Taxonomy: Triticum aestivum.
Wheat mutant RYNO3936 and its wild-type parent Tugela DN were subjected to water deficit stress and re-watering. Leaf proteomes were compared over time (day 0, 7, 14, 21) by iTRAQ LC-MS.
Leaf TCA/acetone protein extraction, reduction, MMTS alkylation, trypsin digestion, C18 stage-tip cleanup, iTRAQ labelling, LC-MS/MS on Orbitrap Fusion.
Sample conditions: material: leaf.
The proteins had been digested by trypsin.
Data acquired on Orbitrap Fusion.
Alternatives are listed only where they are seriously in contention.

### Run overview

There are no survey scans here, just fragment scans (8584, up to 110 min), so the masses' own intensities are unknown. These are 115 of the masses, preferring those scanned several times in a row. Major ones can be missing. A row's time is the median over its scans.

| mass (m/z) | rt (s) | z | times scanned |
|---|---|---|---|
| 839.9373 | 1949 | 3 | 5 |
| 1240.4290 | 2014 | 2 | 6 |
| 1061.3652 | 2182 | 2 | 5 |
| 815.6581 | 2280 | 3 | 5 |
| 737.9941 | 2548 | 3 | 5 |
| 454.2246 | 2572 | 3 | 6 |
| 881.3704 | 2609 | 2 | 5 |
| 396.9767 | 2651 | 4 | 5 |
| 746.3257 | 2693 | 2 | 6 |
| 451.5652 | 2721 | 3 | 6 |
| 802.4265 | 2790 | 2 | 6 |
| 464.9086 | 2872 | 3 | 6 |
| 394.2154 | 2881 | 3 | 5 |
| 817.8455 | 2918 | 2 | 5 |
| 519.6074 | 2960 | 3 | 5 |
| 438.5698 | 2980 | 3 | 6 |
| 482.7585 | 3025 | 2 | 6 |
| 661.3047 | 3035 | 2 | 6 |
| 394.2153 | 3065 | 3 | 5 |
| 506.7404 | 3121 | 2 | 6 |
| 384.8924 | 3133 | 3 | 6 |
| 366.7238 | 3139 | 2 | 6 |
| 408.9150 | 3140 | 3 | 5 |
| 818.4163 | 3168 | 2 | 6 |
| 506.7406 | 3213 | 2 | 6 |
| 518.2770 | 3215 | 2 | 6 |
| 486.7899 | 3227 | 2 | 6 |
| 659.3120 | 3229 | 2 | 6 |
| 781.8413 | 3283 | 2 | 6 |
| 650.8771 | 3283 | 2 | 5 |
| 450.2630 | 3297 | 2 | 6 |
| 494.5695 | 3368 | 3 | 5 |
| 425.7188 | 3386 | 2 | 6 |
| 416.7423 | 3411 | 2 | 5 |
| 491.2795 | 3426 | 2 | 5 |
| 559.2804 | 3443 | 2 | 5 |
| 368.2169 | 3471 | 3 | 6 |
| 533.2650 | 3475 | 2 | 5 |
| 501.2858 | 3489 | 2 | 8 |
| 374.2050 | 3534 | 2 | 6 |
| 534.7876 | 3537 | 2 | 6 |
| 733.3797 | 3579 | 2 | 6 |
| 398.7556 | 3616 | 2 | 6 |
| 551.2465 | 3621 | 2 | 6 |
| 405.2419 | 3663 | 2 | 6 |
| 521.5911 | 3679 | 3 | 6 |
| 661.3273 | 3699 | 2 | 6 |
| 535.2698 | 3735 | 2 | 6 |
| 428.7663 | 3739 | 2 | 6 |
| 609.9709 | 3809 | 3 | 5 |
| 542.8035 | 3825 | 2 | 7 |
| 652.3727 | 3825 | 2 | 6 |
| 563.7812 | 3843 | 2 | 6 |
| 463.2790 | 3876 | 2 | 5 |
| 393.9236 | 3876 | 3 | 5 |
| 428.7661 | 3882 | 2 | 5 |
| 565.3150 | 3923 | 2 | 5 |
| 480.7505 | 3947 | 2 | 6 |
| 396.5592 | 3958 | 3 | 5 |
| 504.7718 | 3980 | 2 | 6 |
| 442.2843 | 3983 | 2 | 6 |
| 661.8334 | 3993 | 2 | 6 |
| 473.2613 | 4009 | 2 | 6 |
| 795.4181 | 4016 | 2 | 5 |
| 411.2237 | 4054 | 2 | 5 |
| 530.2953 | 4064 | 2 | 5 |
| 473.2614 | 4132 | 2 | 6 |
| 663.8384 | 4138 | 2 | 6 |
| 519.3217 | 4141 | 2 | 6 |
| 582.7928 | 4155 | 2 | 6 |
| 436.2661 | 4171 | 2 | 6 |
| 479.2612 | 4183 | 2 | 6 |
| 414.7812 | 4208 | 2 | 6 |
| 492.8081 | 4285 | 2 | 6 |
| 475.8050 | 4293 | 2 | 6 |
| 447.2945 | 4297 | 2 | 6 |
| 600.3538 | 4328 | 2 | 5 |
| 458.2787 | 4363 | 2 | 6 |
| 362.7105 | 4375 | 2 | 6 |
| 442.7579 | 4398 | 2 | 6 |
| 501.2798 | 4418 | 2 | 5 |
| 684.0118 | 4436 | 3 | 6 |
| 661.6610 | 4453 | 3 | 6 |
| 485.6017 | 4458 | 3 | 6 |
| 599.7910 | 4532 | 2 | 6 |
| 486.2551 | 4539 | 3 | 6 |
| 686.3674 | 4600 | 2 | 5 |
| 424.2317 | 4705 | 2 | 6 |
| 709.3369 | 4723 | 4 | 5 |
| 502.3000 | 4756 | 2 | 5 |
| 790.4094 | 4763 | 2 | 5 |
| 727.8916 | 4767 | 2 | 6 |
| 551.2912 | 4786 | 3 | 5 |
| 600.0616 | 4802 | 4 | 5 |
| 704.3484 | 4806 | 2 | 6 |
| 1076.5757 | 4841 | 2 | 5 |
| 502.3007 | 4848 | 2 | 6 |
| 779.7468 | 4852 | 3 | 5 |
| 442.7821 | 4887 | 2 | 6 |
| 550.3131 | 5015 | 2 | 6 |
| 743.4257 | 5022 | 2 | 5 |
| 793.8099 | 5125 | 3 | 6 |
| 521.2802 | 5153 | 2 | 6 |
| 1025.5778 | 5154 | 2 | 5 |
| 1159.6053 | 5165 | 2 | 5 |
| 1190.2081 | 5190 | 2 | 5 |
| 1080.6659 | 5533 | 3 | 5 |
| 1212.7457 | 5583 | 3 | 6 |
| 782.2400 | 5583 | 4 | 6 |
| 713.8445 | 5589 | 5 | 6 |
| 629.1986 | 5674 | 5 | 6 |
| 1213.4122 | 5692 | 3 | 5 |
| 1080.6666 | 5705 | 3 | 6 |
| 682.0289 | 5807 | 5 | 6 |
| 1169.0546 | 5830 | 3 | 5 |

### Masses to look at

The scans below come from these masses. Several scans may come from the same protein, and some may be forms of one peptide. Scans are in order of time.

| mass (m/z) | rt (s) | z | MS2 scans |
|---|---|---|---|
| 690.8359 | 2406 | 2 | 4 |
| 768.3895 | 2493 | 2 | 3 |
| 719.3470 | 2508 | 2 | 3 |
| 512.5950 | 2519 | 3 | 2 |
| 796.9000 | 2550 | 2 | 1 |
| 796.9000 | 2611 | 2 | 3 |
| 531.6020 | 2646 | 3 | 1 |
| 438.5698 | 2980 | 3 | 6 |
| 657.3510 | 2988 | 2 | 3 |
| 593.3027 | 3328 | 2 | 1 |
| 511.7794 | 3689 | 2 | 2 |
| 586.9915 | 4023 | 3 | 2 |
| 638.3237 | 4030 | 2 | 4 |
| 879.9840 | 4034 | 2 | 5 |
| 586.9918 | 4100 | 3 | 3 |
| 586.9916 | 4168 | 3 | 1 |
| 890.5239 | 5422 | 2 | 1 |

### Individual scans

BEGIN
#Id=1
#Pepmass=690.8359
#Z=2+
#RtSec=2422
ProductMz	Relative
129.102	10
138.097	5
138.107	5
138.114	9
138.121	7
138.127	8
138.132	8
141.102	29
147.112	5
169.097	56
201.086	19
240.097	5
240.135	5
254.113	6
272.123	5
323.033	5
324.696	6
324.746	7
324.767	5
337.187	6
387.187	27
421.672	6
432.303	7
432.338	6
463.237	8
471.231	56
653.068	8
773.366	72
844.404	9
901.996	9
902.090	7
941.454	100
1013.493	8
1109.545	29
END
Top hit: EAAPAPAPAAEEEK (0.90)
Source protein: Cold induced 16 (WCI16, A0A9R1FWH6)
Peaks accounted for:
- y1, 147.112
- y7, 773.366
- y7²⁺, 387.187
- y8, 844.404
- y9, 941.454
- y9²⁺, 471.231
- y11, 1109.545
- b2, 201.086
- b3, 272.123
- y1-H2O, 129.102
- b3-H2O, 254.113
- internal AP-CO, 141.102
- internal AP, 169.097
- internal AAP, 240.135
- internal APAP, 337.187

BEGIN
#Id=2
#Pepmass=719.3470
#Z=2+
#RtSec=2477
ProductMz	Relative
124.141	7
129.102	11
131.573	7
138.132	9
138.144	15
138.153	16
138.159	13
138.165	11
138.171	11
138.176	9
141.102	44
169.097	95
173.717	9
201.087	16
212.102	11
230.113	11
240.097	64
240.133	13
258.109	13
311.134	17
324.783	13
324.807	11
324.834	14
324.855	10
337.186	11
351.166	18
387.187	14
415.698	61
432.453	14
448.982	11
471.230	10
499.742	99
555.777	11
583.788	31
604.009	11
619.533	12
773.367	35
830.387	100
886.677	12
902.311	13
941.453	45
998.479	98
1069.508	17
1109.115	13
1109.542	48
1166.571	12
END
Top hit: EAAPAPAPAAE(cam)EEK (0.30)
Source protein: Cold induced 16 (WCI16, A0A9R1FWH6), if the peptide is right
Peaks accounted for:
- y7, 830.387
- y7²⁺, 415.698
- y9, 998.479
- y9²⁺, 499.742
- y10, 1069.508
- y11, 1166.571
- y11²⁺, 583.788
- b2, 201.087
- y1-H2O, 129.102
- y3-H2O, 387.187
- b4-H2O, 351.166
- internal AP-CO, 141.102
- internal AP, 169.097
- internal AE(cam)-CO, 230.113
- internal AE(cam)-H2O, 240.097
- internal AAP, 240.133
- internal AE(cam), 258.109
- internal APAP, 337.186

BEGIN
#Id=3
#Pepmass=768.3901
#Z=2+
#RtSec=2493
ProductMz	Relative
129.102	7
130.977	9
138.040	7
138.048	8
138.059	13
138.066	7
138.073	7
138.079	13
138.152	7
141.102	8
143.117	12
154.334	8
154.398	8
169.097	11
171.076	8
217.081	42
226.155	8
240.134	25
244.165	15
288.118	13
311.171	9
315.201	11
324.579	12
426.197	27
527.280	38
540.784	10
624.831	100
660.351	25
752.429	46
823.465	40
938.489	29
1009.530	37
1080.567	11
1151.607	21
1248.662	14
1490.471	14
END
Top hit: TDAPAAADAPKPDAPK (0.99)
Source protein: Cold induced 16 (WCI16, A0A9R1FWH6)
Peaks accounted for:
- y2, 244.165
- y3, 315.201
- y5, 527.280
- y7, 752.429
- y8, 823.465
- y9, 938.489
- y10, 1009.530
- y11, 1080.567
- y11²⁺, 540.784
- y12, 1151.607
- y13, 1248.662
- y13²⁺, 624.831
- y14²⁺, 660.351
- b2, 217.081
- b3, 288.118
- y1-H2O, 129.102
- y2-H2O, 226.155
- internal AP-CO, 141.102
- internal AP, 169.097
- internal APA, 240.134
- internal APAA, 311.171
- internal PAAAD, 426.197

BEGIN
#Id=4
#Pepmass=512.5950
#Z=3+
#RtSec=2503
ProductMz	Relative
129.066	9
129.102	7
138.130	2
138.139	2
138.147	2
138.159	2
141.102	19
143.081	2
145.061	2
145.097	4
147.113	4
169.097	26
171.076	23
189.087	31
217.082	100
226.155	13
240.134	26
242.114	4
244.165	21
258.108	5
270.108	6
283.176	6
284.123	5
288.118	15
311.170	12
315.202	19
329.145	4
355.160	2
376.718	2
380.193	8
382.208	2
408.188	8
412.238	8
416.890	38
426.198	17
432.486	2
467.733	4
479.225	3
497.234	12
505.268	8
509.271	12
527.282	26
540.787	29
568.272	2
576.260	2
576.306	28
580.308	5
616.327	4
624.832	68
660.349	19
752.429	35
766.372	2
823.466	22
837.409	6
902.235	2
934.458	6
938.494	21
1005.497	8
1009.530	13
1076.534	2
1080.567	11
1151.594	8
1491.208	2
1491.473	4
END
The same neutral mass as scan 3, at another charge and at about the same time. The peaks in common include scan 3's y8, y9, y10, y11, y11²⁺, y12, y13²⁺ and y14²⁺.
Top hit: TDAPAAADAPKPDAPK (0.99)
Source protein: Cold induced 16 (WCI16, A0A9R1FWH6)
Peaks accounted for:
- y1, 147.113
- y2, 244.165
- y3, 315.202
- y5, 527.282
- y7, 752.429
- y7²⁺, 376.718
- y8, 823.466
- y8²⁺, 412.238
- y9, 938.494
- y10, 1009.530
- y10²⁺, 505.268
- y11, 1080.567
- y11²⁺, 540.787
- y12, 1151.594
- y12²⁺, 576.306
- y13²⁺, 624.832
- y13³⁺, 416.890
- y14²⁺, 660.349
- b2, 217.082
- b3, 288.118
- y1-H2O, 129.102
- y2-H2O, 226.155
- y5-H2O, 509.271
- b3-H2O, 270.108
- a2, 189.087
- internal AP-CO, 141.102
- internal AA, 143.081
- internal AP, 169.097
- internal APA, 240.134
- internal AAD, 258.108
- internal DAP, 284.123
- internal APAA, 311.170
- internal AAAD, 329.145
- internal DAPA, 355.160
- internal PAAAD, 426.198
- internal PAAADA, 497.234

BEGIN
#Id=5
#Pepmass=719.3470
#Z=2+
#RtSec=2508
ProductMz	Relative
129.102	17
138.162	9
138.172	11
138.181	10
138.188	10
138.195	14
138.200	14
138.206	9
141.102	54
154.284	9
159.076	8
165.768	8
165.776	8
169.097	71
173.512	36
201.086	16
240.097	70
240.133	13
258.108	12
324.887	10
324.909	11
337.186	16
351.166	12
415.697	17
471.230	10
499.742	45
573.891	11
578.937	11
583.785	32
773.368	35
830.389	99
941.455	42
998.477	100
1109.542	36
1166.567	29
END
Top hit: EAAPAPAPAAE(cam)EEK (0.15) / EAAPAPAPAAEE(cam)EK (0.15) / EAAPAPAPAAEEE(cam)K (0.10)
The doubt is over which residue is modified.
Source protein: Cold induced 16 (WCI16, A0A9R1FWH6), if the peptide is right
Peaks accounted for (best match):
- y7, 830.389
- y7²⁺, 415.697
- y9, 998.477
- y9²⁺, 499.742
- y11, 1166.567
- y11²⁺, 583.785
- b2, 201.086
- y1-H2O, 129.102
- b4-H2O, 351.166
- internal AAP, 240.133
- internal APAP, 337.186

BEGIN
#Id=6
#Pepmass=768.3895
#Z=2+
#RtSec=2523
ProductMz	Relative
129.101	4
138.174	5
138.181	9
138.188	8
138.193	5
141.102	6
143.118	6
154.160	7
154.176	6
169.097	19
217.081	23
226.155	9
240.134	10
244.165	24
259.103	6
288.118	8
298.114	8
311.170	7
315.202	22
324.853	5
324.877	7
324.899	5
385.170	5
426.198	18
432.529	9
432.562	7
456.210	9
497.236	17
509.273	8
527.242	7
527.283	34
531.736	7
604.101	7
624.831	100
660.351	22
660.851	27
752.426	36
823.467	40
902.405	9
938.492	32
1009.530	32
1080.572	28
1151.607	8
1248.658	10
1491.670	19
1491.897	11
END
The same precursor as scan 3. Recurring here: that scan's y8, y9, y10, y11, y12, y13, y13²⁺ and y14²⁺.
Top hit: TDAPAAADAPKPDAPK (0.99)
Source protein: Cold induced 16 (WCI16, A0A9R1FWH6)
Peaks accounted for:
- y2, 244.165
- y3, 315.202
- y5, 527.283
- y7, 752.426
- y8, 823.467
- y9, 938.492
- y10, 1009.530
- y11, 1080.572
- y12, 1151.607
- y13, 1248.658
- y13²⁺, 624.831
- y14²⁺, 660.351
- b2, 217.081
- b3, 288.118
- b4, 385.170
- b5, 456.210
- b6, 527.242
- y1-H2O, 129.101
- y2-H2O, 226.155
- y5-H2O, 509.273
- internal AP-CO, 141.102
- internal AP, 169.097
- internal APA, 240.134
- internal APAA, 311.170
- internal PAAAD, 426.198
- internal PAAADA, 497.236
- y14²⁺ isotope, 660.851

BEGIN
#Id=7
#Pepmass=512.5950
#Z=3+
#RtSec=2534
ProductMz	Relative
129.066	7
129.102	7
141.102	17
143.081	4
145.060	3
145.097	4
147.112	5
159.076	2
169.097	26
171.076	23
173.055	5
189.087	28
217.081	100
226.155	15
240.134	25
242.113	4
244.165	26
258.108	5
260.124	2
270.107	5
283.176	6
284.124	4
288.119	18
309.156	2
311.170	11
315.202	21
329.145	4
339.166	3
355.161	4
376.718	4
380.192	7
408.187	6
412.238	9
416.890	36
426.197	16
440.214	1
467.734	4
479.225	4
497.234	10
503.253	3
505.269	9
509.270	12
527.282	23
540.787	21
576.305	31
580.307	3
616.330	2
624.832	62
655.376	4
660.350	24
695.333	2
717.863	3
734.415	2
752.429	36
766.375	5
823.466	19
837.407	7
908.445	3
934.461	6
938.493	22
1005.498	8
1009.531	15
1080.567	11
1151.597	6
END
The same precursor as scan 4. The peaks in common include that scan's y10²⁺, y11, y11²⁺, y12, y12²⁺, y13²⁺, y13³⁺ and y14²⁺.
Top hit: TDAPAAADAPKPDAPK (0.99)
Source protein: Cold induced 16 (WCI16, A0A9R1FWH6)
Peaks accounted for:
- y1, 147.112
- y2, 244.165
- y3, 315.202
- y5, 527.282
- y6, 655.376
- y7, 752.429
- y7²⁺, 376.718
- y8, 823.466
- y8²⁺, 412.238
- y9, 938.493
- y10, 1009.531
- y10²⁺, 505.269
- y11, 1080.567
- y11²⁺, 540.787
- y12, 1151.597
- y12²⁺, 576.305
- y13²⁺, 624.832
- y13³⁺, 416.890
- y14²⁺, 660.350
- y15²⁺, 717.863
- b2, 217.081
- b3, 288.119
- b15²⁺, 695.333
- y1-H2O, 129.102
- y2-H2O, 226.155
- y5-H2O, 509.270
- y7-H2O, 734.415
- b3-H2O, 270.107
- a2, 189.087
- a3, 260.124
- internal AP-CO, 141.102
- internal AA, 143.081
- internal AP, 169.097
- internal APA, 240.134
- internal AAD, 258.108
- internal DAP, 284.124
- internal APAA, 311.170
- internal AAAD, 329.145
- internal DAPA, 355.161
- internal PAAAD, 426.197
- internal PAAADA, 497.234

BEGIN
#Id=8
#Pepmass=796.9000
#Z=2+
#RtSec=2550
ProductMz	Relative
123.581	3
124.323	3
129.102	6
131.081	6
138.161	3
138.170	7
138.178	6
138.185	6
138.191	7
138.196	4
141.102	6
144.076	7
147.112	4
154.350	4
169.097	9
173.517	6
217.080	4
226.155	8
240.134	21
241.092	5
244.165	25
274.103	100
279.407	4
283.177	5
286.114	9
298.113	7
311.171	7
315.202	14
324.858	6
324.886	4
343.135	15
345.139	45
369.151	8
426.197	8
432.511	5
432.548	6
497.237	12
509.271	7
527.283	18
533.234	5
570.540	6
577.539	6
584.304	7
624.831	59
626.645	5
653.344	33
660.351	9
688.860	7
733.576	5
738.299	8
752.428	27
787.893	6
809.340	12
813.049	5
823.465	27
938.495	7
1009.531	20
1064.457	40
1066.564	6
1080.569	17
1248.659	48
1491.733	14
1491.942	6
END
Relative to scan 3, this peptide measures about 57.02 Da heavier. The peaks in common include scan 3's y7, y8, y9, y10, y11, y13, y13²⁺ and y14²⁺. Shifted by that mass: that scan's b2 to 274.103, b3 to 345.139.
Top hit: (cam)-TDAPAAADAPKPDAPK (0.65) / TD(cam)APAAADAPKPDAPK (0.05)
The doubt is over which residue is modified.
Source protein: Cold induced 16 (WCI16, A0A9R1FWH6), if the peptide is right
Peaks accounted for (best match):
- y1, 147.112
- y2, 244.165
- y3, 315.202
- y5, 527.283
- y7, 752.428
- y8, 823.465
- y9, 938.495
- y10, 1009.531
- y11, 1080.569
- y13, 1248.659
- y13²⁺, 624.831
- y14²⁺, 660.351
- b2, 274.103
- b3, 345.139
- y1-H2O, 129.102
- y2-H2O, 226.155
- y5-H2O, 509.271
- a1, 131.081
- precursor-H2O²⁺, 787.893
- internal AP-CO, 141.102
- internal AP, 169.097
- internal APA, 240.134
- internal APAA, 311.171
- internal PAAAD, 426.197
- internal PAAADA, 497.237

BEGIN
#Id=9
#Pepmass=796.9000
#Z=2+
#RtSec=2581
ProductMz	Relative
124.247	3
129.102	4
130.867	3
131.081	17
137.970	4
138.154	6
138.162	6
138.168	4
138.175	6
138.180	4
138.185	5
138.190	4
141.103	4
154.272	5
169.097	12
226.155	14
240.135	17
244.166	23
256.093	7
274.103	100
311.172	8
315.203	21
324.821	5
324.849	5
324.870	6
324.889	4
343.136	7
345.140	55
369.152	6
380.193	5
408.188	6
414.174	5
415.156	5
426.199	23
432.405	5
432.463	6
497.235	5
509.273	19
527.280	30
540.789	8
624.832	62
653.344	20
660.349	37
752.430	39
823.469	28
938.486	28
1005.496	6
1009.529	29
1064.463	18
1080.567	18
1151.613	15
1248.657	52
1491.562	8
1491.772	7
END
Against scan 3, this peptide measures about 57.02 Da heavier. Shared peaks include scan 3's y9, y10, y11, y11²⁺, y12, y13, y13²⁺ and y14²⁺. Shifted by that mass: that scan's b2 to 274.103, b3 to 345.140.
Top hit: (cam)-TDAPAAADAPKPDAPK (0.60) / TD(cam)APAAADAPKPDAPK (0.15)
The doubt is over which residue is modified.
Source protein: Cold induced 16 (WCI16, A0A9R1FWH6), if the peptide is right
Peaks accounted for (best match):
- y2, 244.166
- y3, 315.203
- y5, 527.280
- y7, 752.430
- y8, 823.469
- y9, 938.486
- y10, 1009.529
- y11, 1080.567
- y11²⁺, 540.789
- y12, 1151.613
- y13, 1248.657
- y13²⁺, 624.832
- y14²⁺, 660.349
- b2, 274.103
- b3, 345.140
- y1-H2O, 129.102
- y2-H2O, 226.155
- y5-H2O, 509.273
- b2-H2O, 256.093
- a1, 131.081
- internal AP-CO, 141.103
- internal AP, 169.097
- internal APA, 240.135
- internal APAA, 311.172
- internal PAAAD, 426.199
- internal PAAADA, 497.235

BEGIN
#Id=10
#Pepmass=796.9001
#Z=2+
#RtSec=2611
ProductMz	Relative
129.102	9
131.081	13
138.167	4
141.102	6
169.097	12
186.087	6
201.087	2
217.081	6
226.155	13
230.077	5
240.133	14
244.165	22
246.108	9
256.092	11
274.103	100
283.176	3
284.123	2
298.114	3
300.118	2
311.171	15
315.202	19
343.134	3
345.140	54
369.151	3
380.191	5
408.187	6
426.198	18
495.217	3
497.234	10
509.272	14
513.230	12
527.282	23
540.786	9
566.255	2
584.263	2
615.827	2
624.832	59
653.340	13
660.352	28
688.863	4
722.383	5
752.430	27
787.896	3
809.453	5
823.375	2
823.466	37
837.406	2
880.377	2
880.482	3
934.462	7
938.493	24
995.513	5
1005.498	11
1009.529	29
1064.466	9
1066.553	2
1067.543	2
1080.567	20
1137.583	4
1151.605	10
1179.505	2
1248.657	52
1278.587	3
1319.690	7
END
Against scan 3, the neutral mass is about 57.02 Da heavier. Recurring here: that scan's y9, y10, y11, y11²⁺, y12, y13, y13²⁺ and y14²⁺. Moved by the same mass: scan 3's b2 to 274.103, b3 to 345.140.
Top hit: (cam)-TDAPAAADAPKPDAPK (0.55) / TD(cam)APAAADAPKPDAPK (0.20)
The doubt is over which residue is modified.
Source protein: Cold induced 16 (WCI16, A0A9R1FWH6), if the peptide is right
Peaks accounted for (best match):
- y2, 244.165
- y3, 315.202
- y5, 527.282
- y7, 752.430
- y8, 823.466
- y9, 938.493
- y10, 1009.529
- y11, 1080.567
- y11²⁺, 540.786
- y12, 1151.605
- y13, 1248.657
- y13²⁺, 624.832
- y14, 1319.690
- y14²⁺, 660.352
- b2, 274.103
- b3, 345.140
- b5, 513.230
- b6, 584.263
- b13, 1278.587
- y1-H2O, 129.102
- y2-H2O, 226.155
- y5-H2O, 509.272
- y13-H2O²⁺, 615.827
- b2-H2O, 256.092
- b5-H2O, 495.217
- b6-H2O, 566.255
- a1, 131.081
- a2, 246.108
- precursor-H2O²⁺, 787.896
- internal AP-CO, 141.102
- internal AP, 169.097
- internal APA, 240.133
- internal DAP, 284.123
- internal APAA, 311.171
- internal PAAAD, 426.198
- internal PAAADA, 497.234

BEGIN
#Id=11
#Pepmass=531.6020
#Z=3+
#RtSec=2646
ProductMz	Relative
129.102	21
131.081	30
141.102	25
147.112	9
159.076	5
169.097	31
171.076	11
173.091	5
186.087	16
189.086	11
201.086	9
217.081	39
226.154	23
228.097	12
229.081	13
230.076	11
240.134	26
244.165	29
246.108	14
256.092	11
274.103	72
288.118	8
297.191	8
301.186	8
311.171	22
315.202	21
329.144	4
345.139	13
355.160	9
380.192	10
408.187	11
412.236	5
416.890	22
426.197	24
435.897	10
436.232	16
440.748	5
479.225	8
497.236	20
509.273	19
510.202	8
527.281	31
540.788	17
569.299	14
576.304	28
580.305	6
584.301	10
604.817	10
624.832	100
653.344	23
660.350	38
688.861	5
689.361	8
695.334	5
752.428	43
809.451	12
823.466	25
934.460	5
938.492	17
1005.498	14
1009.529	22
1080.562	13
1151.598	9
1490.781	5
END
Relative to scan 3, the neutral mass is about 57.02 Da heavier. Shared peaks include that scan's y8, y9, y10, y11, y11²⁺, y12, y13²⁺ and y14²⁺. Shifted by that mass: that scan's b2 to 274.103, b3 to 345.139.
Top hit: (cam)-TDAPAAADAPKPDAPK (0.65) / TD(cam)APAAADAPKPDAPK (0.15)
The doubt is over which residue is modified.
Source protein: Cold induced 16 (WCI16, A0A9R1FWH6), if the peptide is right
Peaks accounted for (best match):
- y1, 147.112
- y2, 244.165
- y3, 315.202
- y5, 527.281
- y7, 752.428
- y8, 823.466
- y8²⁺, 412.236
- y9, 938.492
- y10, 1009.529
- y11, 1080.562
- y11²⁺, 540.788
- y12, 1151.598
- y12²⁺, 576.304
- y13²⁺, 624.832
- y13³⁺, 416.890
- y14²⁺, 660.350
- b1, 159.076
- b2, 274.103
- b3, 345.139
- y1-H2O, 129.102
- y2-H2O, 226.154
- y3-H2O, 297.191
- y5-H2O, 509.273
- b2-H2O, 256.092
- a1, 131.081
- a2, 246.108
- internal AP-CO, 141.102
- internal AP, 169.097
- internal APA, 240.134
- internal APAA, 311.171
- internal AAAD, 329.144
- internal DAPA, 355.160
- internal PAAAD, 426.197
- internal PAAADA, 497.236

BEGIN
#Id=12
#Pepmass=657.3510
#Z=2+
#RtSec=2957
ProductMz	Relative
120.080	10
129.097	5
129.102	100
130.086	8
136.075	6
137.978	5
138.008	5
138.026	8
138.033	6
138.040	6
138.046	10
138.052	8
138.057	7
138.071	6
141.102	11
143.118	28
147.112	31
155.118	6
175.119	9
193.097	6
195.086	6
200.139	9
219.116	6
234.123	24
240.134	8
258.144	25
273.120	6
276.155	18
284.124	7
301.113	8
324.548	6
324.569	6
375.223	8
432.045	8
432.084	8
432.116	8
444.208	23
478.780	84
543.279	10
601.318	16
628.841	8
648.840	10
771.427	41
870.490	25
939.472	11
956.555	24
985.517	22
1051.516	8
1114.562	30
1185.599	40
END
Top hit: KAEDVIGPEVEK (0.99)
Source protein: Phosphoglycerate kinase, chloroplastic (P12782)
Peaks accounted for:
- y1, 147.112
- y2, 276.155
- y3, 375.223
- y5, 601.318
- y7, 771.427
- y8, 870.490
- y9, 985.517
- y10, 1114.562
- y11, 1185.599
- b2, 200.139
- b4, 444.208
- b5, 543.279
- b9, 939.472
- y1-H2O, 129.102
- y1-NH3, 130.086
- y2-H2O, 258.144
- precursor-NH3²⁺, 648.840
- internal GPE, 284.124

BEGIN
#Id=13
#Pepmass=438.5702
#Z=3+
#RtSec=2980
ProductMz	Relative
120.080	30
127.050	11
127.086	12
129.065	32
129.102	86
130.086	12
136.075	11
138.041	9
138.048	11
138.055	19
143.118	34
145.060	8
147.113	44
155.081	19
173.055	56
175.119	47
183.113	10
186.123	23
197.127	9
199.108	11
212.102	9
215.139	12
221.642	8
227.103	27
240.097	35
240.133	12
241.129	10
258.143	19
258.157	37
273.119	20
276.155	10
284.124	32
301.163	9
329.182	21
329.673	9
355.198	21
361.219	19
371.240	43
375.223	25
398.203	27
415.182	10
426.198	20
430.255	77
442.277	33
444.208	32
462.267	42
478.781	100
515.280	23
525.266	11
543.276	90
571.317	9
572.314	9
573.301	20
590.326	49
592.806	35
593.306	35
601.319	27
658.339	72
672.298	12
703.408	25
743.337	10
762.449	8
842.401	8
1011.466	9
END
Same neutral mass as scan 12, at another charge and at about the same time. Recurring here: that scan's b4, b5, y1, y2, y3 and y5.
Top hit: KAEDVIGPEVEK (0.99)
Source protein: Phosphoglycerate kinase, chloroplastic (P12782)
Peaks accounted for:
- y1, 147.113
- y2, 276.155
- y3, 375.223
- y5, 601.319
- y5²⁺, 301.163
- y6, 658.339
- y6²⁺, 329.673
- y11²⁺, 593.306
- b3, 329.182
- b4, 444.208
- b5, 543.276
- y1-H2O, 129.102
- y1-NH3, 130.086
- y2-H2O, 258.143
- b2-NH3, 183.113
- b4-H2O, 426.198
- b5-H2O, 525.266
- a5, 515.280
- internal GPE, 284.124
- internal AEDV, 415.182

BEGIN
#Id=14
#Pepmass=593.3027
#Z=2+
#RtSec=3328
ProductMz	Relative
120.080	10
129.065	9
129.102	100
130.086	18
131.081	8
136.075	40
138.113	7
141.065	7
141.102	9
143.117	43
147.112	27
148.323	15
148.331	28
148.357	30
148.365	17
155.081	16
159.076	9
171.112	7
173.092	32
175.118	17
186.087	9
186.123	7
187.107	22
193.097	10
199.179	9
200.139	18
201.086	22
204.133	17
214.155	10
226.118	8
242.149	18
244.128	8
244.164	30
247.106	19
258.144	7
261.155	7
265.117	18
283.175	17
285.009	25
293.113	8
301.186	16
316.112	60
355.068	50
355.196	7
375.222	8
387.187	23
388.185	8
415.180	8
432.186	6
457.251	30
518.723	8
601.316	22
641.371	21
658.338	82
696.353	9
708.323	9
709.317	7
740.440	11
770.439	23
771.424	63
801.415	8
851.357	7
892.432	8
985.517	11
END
Compared with scan 12, this peptide measures about 128.10 Da lighter. Shared peaks include that scan's y1, y3, y5, y7 and y9. Shifted by that mass: that scan's b4 to 316.112 (b3 here), b5 to 415.180 (b4 here).
Top hit: AEDVIGPEVEK (0.99)
Source protein: Phosphoglycerate kinase, chloroplastic (P12782)
Peaks accounted for:
- y1, 147.112
- y3, 375.222
- y5, 601.316
- y6, 658.338
- y7, 771.424
- y9, 985.517
- b2, 201.086
- b3, 316.112
- b4, 415.180
- y1-H2O, 129.102
- y1-NH3, 130.086
- y2-H2O, 258.144
- b9-H2O, 892.432
- a2, 173.092
- a4, 387.187
Looks chimeric with: GRGGSTGYDNAVALPAGGR (3+), giving y1 175.118, y5 457.251, y7 641.371, y8 740.440, b9 851.357

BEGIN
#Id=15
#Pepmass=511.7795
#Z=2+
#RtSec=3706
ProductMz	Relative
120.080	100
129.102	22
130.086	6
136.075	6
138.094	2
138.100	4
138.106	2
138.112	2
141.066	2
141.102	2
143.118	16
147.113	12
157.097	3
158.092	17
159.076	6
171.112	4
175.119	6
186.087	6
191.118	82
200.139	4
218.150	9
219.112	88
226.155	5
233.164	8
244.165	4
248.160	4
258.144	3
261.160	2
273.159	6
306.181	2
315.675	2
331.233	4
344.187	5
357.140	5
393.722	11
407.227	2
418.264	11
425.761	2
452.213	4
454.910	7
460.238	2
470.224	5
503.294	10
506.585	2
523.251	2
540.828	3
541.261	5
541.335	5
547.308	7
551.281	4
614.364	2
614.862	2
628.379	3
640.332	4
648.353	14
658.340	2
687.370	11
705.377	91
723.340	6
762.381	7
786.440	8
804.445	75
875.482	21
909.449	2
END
Top hit: FAVGTESIAK (0.99)
Source protein: Phosphoglycerate kinase, chloroplastic (P12782)
Peaks accounted for:
- y1, 147.113
- y2, 218.150
- y3, 331.233
- y4, 418.264
- y5, 547.308
- y6, 648.353
- y7, 705.377
- y8, 804.445
- y9, 875.482
- b2, 219.112
- y1-H2O, 129.102
- y1-NH3, 130.086
- y2-H2O, 200.139
- y6-H2O²⁺, 315.675
- y7-H2O, 687.370
- y7-H2O²⁺, 344.187
- y8-H2O, 786.440
- y8-H2O²⁺, 393.722
- a2, 191.118
- internal GT-H2O, 141.066
- internal AV-CO, 143.118
- internal VG, 157.097
- internal GT, 159.076
- internal AV, 171.112
- internal VGT, 258.144
- Imm-F, 120.080

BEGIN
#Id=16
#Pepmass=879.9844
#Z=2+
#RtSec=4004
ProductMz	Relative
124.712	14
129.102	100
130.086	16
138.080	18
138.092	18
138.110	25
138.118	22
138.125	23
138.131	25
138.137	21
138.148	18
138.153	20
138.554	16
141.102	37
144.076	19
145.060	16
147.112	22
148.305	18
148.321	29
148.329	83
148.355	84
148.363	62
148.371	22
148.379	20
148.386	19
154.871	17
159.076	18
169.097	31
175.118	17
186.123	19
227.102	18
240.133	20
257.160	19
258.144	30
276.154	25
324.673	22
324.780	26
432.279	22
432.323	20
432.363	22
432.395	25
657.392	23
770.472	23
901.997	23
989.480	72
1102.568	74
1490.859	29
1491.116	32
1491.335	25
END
Top hit: unassigned

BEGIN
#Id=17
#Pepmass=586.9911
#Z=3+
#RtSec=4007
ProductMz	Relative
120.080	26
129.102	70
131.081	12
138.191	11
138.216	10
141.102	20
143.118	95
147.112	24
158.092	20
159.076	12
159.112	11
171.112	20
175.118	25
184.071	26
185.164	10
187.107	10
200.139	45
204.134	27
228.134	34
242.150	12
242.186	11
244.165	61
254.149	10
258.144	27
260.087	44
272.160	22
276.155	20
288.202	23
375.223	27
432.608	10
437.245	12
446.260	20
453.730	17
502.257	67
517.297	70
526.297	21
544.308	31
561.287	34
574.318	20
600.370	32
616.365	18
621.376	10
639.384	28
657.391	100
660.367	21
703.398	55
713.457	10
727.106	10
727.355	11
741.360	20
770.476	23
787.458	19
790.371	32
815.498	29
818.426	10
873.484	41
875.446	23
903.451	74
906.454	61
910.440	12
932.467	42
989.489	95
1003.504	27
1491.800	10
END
Top hit: (cam)-KGVTTIIGGGDSVAAVEK (0.60)
Source protein: Phosphoglycerate kinase, chloroplastic (P12782), if the peptide is right
Peaks accounted for:
- y1, 147.112
- y2, 276.155
- y3, 375.223
- y4, 446.260
- y5, 517.297
- y6, 616.365
- y7, 703.398
- y8, 818.426
- y9, 875.446
- y10, 932.467
- y11, 989.489
- b5, 544.308
- b6, 657.391
- b7, 770.476
- y1-H2O, 129.102
- y2-H2O, 258.144
- b5-H2O, 526.297
- b6-H2O, 639.384
- internal IGG, 228.134
- internal VAA, 242.150
- internal GDS, 260.087

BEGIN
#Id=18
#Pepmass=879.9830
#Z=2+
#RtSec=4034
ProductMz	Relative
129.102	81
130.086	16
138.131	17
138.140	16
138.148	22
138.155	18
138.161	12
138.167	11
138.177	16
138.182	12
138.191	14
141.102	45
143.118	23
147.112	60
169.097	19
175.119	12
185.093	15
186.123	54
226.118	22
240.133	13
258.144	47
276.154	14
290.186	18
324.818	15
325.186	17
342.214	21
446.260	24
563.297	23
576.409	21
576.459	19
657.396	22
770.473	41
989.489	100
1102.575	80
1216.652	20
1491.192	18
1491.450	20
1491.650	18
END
Top hit: (cam)-KGVTTIIGGGDSVAAVEK (0.35)
Source protein: Phosphoglycerate kinase, chloroplastic (P12782), if the peptide is right
Peaks accounted for:
- y1, 147.112
- y2, 276.154
- y4, 446.260
- y11, 989.489
- y12, 1102.575
- b1, 186.123
- b3, 342.214
- b6, 657.396
- b7, 770.473
- y1-H2O, 129.102
- y1-NH3, 130.086
- y2-H2O, 258.144
- b2-NH3, 226.118
- b3-NH3, 325.186
- b12-H2O²⁺, 563.297

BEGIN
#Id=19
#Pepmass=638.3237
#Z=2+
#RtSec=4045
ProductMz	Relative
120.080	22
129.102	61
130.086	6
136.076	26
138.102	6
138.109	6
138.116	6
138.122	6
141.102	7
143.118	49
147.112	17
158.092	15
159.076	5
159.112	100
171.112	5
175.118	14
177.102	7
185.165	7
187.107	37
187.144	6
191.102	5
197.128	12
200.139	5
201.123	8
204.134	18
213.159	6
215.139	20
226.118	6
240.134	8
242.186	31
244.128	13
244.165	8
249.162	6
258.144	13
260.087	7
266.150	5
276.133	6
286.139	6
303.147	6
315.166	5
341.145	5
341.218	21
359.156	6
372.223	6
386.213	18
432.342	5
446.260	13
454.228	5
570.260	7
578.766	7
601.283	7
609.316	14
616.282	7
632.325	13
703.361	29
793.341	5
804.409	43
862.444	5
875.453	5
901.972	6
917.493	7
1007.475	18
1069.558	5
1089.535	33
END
Top hit: SVGDLTAADLEGK (0.99)
Source protein: Phosphoglycerate kinase, chloroplastic (P12782)
Peaks accounted for:
- y1, 147.112
- y2, 204.134
- y4, 446.260
- y6, 632.325
- y7, 703.361
- y8, 804.409
- y9, 917.493
- y11, 1089.535
- b2, 187.107
- b3, 244.128
- b4, 359.156
- y1-H2O, 129.102
- y1-NH3, 130.086
- y3-H2O, 315.166
- b3-H2O, 226.118
- b4-H2O, 341.145
- b5-H2O, 454.228
- a2, 159.112
- internal GDL, 286.139

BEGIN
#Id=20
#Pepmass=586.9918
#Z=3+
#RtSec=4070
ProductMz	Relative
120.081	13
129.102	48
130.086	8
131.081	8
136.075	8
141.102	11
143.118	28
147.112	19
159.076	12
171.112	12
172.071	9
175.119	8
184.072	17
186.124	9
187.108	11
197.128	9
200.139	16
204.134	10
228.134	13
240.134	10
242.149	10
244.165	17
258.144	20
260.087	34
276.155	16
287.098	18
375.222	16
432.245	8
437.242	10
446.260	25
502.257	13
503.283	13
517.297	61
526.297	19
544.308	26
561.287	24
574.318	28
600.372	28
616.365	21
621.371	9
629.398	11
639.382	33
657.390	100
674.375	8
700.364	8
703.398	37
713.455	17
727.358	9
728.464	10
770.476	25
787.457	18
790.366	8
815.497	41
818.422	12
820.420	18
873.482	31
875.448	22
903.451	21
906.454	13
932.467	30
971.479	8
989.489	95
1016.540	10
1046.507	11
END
Top hit: (cam)-KGVTTIIGGGDSVAAVEK (0.70)
Source protein: Phosphoglycerate kinase, chloroplastic (P12782), if the peptide is right
Peaks accounted for:
- y1, 147.112
- y2, 276.155
- y3, 375.222
- y4, 446.260
- y5, 517.297
- y6, 616.365
- y7, 703.398
- y8, 818.422
- y9, 875.448
- y10, 932.467
- y11, 989.489
- b1, 186.124
- b5, 544.308
- b6, 657.390
- b7, 770.476
- y1-H2O, 129.102
- y1-NH3, 130.086
- y2-H2O, 258.144
- y11-H2O, 971.479
- b5-H2O, 526.297
- b6-H2O, 639.382
- a6, 629.398
- internal IG-CO, 143.118
- internal IG, 171.112
- internal GGG, 172.071
- internal SV, 187.108
- internal IGG, 228.134
- internal VAA, 242.149
- internal GDS, 260.087
- internal GGGD, 287.098

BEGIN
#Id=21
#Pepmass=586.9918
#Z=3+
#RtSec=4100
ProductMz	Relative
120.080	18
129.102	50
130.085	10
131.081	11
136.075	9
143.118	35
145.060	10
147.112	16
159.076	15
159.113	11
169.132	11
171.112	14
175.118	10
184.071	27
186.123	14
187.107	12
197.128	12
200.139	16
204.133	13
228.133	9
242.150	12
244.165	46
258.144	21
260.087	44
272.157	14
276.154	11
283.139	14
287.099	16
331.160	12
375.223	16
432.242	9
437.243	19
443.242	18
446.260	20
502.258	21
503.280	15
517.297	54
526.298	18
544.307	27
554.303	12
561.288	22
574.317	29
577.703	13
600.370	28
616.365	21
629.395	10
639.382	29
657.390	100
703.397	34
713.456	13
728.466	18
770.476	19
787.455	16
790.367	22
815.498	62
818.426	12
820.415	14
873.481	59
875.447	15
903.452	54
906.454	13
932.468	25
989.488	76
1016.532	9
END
Top hit: not identified

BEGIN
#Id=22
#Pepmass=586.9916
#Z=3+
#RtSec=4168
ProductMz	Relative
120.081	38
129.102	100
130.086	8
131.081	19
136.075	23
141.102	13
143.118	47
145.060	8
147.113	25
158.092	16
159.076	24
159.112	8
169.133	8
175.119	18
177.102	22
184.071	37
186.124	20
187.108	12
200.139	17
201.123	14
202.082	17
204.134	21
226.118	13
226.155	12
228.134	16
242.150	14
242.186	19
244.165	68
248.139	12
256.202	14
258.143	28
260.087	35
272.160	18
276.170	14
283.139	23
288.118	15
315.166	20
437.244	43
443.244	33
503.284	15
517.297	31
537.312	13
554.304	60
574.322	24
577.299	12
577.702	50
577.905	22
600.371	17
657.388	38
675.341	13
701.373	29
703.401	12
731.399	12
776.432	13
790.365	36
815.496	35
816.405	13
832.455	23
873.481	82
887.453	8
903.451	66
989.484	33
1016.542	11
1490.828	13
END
Top hit: (cam)-KGVTTIIGGGDSVAAVEK (0.20) / K(cam)GVTTIIGGGDSVAAVEK (0.05) / KGVTTIIGGGD(cam)SVAAVEK (0.05)
The doubt is over which residue is modified.
Source protein: Phosphoglycerate kinase, chloroplastic (P12782), if the peptide is right
Peaks accounted for (best match):
- y1, 147.113
- y5, 517.297
- y7, 703.401
- y11, 989.484
- b1, 186.124
- b6, 657.388
- y1-H2O, 129.102
- y1-NH3, 130.086
- y2-H2O, 258.143
- b2-NH3, 226.118

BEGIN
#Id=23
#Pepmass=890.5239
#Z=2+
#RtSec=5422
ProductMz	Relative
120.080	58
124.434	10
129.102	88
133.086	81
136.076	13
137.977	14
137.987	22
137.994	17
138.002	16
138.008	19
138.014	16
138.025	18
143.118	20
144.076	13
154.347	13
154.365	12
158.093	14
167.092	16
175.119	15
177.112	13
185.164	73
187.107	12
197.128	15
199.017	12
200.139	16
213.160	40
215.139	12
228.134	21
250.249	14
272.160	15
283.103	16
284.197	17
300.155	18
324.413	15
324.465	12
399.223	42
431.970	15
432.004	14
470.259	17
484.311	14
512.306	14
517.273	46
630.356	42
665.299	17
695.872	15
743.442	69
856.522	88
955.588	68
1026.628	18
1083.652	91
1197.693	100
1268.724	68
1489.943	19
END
Top hit: LVADLANGAVLLLENVR (0.99)
Source protein: Phosphoglycerate kinase, chloroplastic (P12782)
Peaks accounted for:
- y1, 175.119
- y4, 517.273
- y5, 630.356
- y6, 743.442
- y7, 856.522
- y8, 955.588
- y9, 1026.628
- y10, 1083.652
- y11, 1197.693
- y12, 1268.724
- b2, 213.160
- b3, 284.197
- b4, 399.223
- b5, 512.306
- y1-NH3, 158.093
- a2, 185.164
- a5, 484.311
- internal GAV, 228.134
- internal ADL, 300.155
- internal LLEN, 470.259

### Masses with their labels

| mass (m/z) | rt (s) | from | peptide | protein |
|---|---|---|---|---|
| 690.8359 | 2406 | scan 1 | EAAPAPAPAAEEEK | WCI16 |
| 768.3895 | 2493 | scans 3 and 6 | TDAPAAADAPKPDAPK | WCI16 |
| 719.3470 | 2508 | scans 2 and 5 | EAAPAPAPAAE(cam)EEK (only a guess) | WCI16, if the peptide is right |
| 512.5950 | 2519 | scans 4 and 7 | TDAPAAADAPKPDAPK | WCI16 |
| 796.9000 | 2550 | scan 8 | (cam)-TDAPAAADAPKPDAPK (uncertain) | WCI16, if the peptide is right |
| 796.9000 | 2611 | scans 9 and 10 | (cam)-TDAPAAADAPKPDAPK (uncertain) | WCI16, if the peptide is right |
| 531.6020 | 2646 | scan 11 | (cam)-TDAPAAADAPKPDAPK (uncertain) | WCI16, if the peptide is right |
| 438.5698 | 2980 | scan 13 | KAEDVIGPEVEK | Phosphoglycerate kinase, chloroplastic (P12782) |
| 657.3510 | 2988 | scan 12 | KAEDVIGPEVEK | Phosphoglycerate kinase, chloroplastic (P12782) |
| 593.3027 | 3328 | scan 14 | AEDVIGPEVEK | Phosphoglycerate kinase, chloroplastic (P12782) |
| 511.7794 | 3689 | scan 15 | FAVGTESIAK | Phosphoglycerate kinase, chloroplastic (P12782) |
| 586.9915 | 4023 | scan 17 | (cam)-KGVTTIIGGGDSVAAVEK (uncertain) | Phosphoglycerate kinase, chloroplastic (P12782), if the peptide is right |
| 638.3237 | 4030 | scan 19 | SVGDLTAADLEGK | Phosphoglycerate kinase, chloroplastic (P12782) |
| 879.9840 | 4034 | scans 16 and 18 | (cam)-KGVTTIIGGGDSVAAVEK (only a guess) | Phosphoglycerate kinase, chloroplastic (P12782), if the peptide is right |
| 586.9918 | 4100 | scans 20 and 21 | (cam)-KGVTTIIGGGDSVAAVEK (uncertain) | Phosphoglycerate kinase, chloroplastic (P12782), if the peptide is right |
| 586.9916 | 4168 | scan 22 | (cam)-KGVTTIIGGGDSVAAVEK (only a guess) | Phosphoglycerate kinase, chloroplastic (P12782), if the peptide is right |
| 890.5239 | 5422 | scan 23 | LVADLANGAVLLLENVR | Phosphoglycerate kinase, chloroplastic (P12782) |

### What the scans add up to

- Scans 1, 3, 4, 6 and 7: 2 peptides of Cold induced 16 (WCI16, A0A9R1FWH6). These scans cover residues 85-114 of its 158 residues. Scans 2, 5, 8, 9, 10 and 11 may belong here too.
- Scans 12, 13, 14, 15, 19 and 23: 5 peptides of Phosphoglycerate kinase, chloroplastic (P12782). These scans cover residues 77-89, 165-193 and 403-412 of its 480 residues. Scans 17, 18, 20 and 22 may belong here too.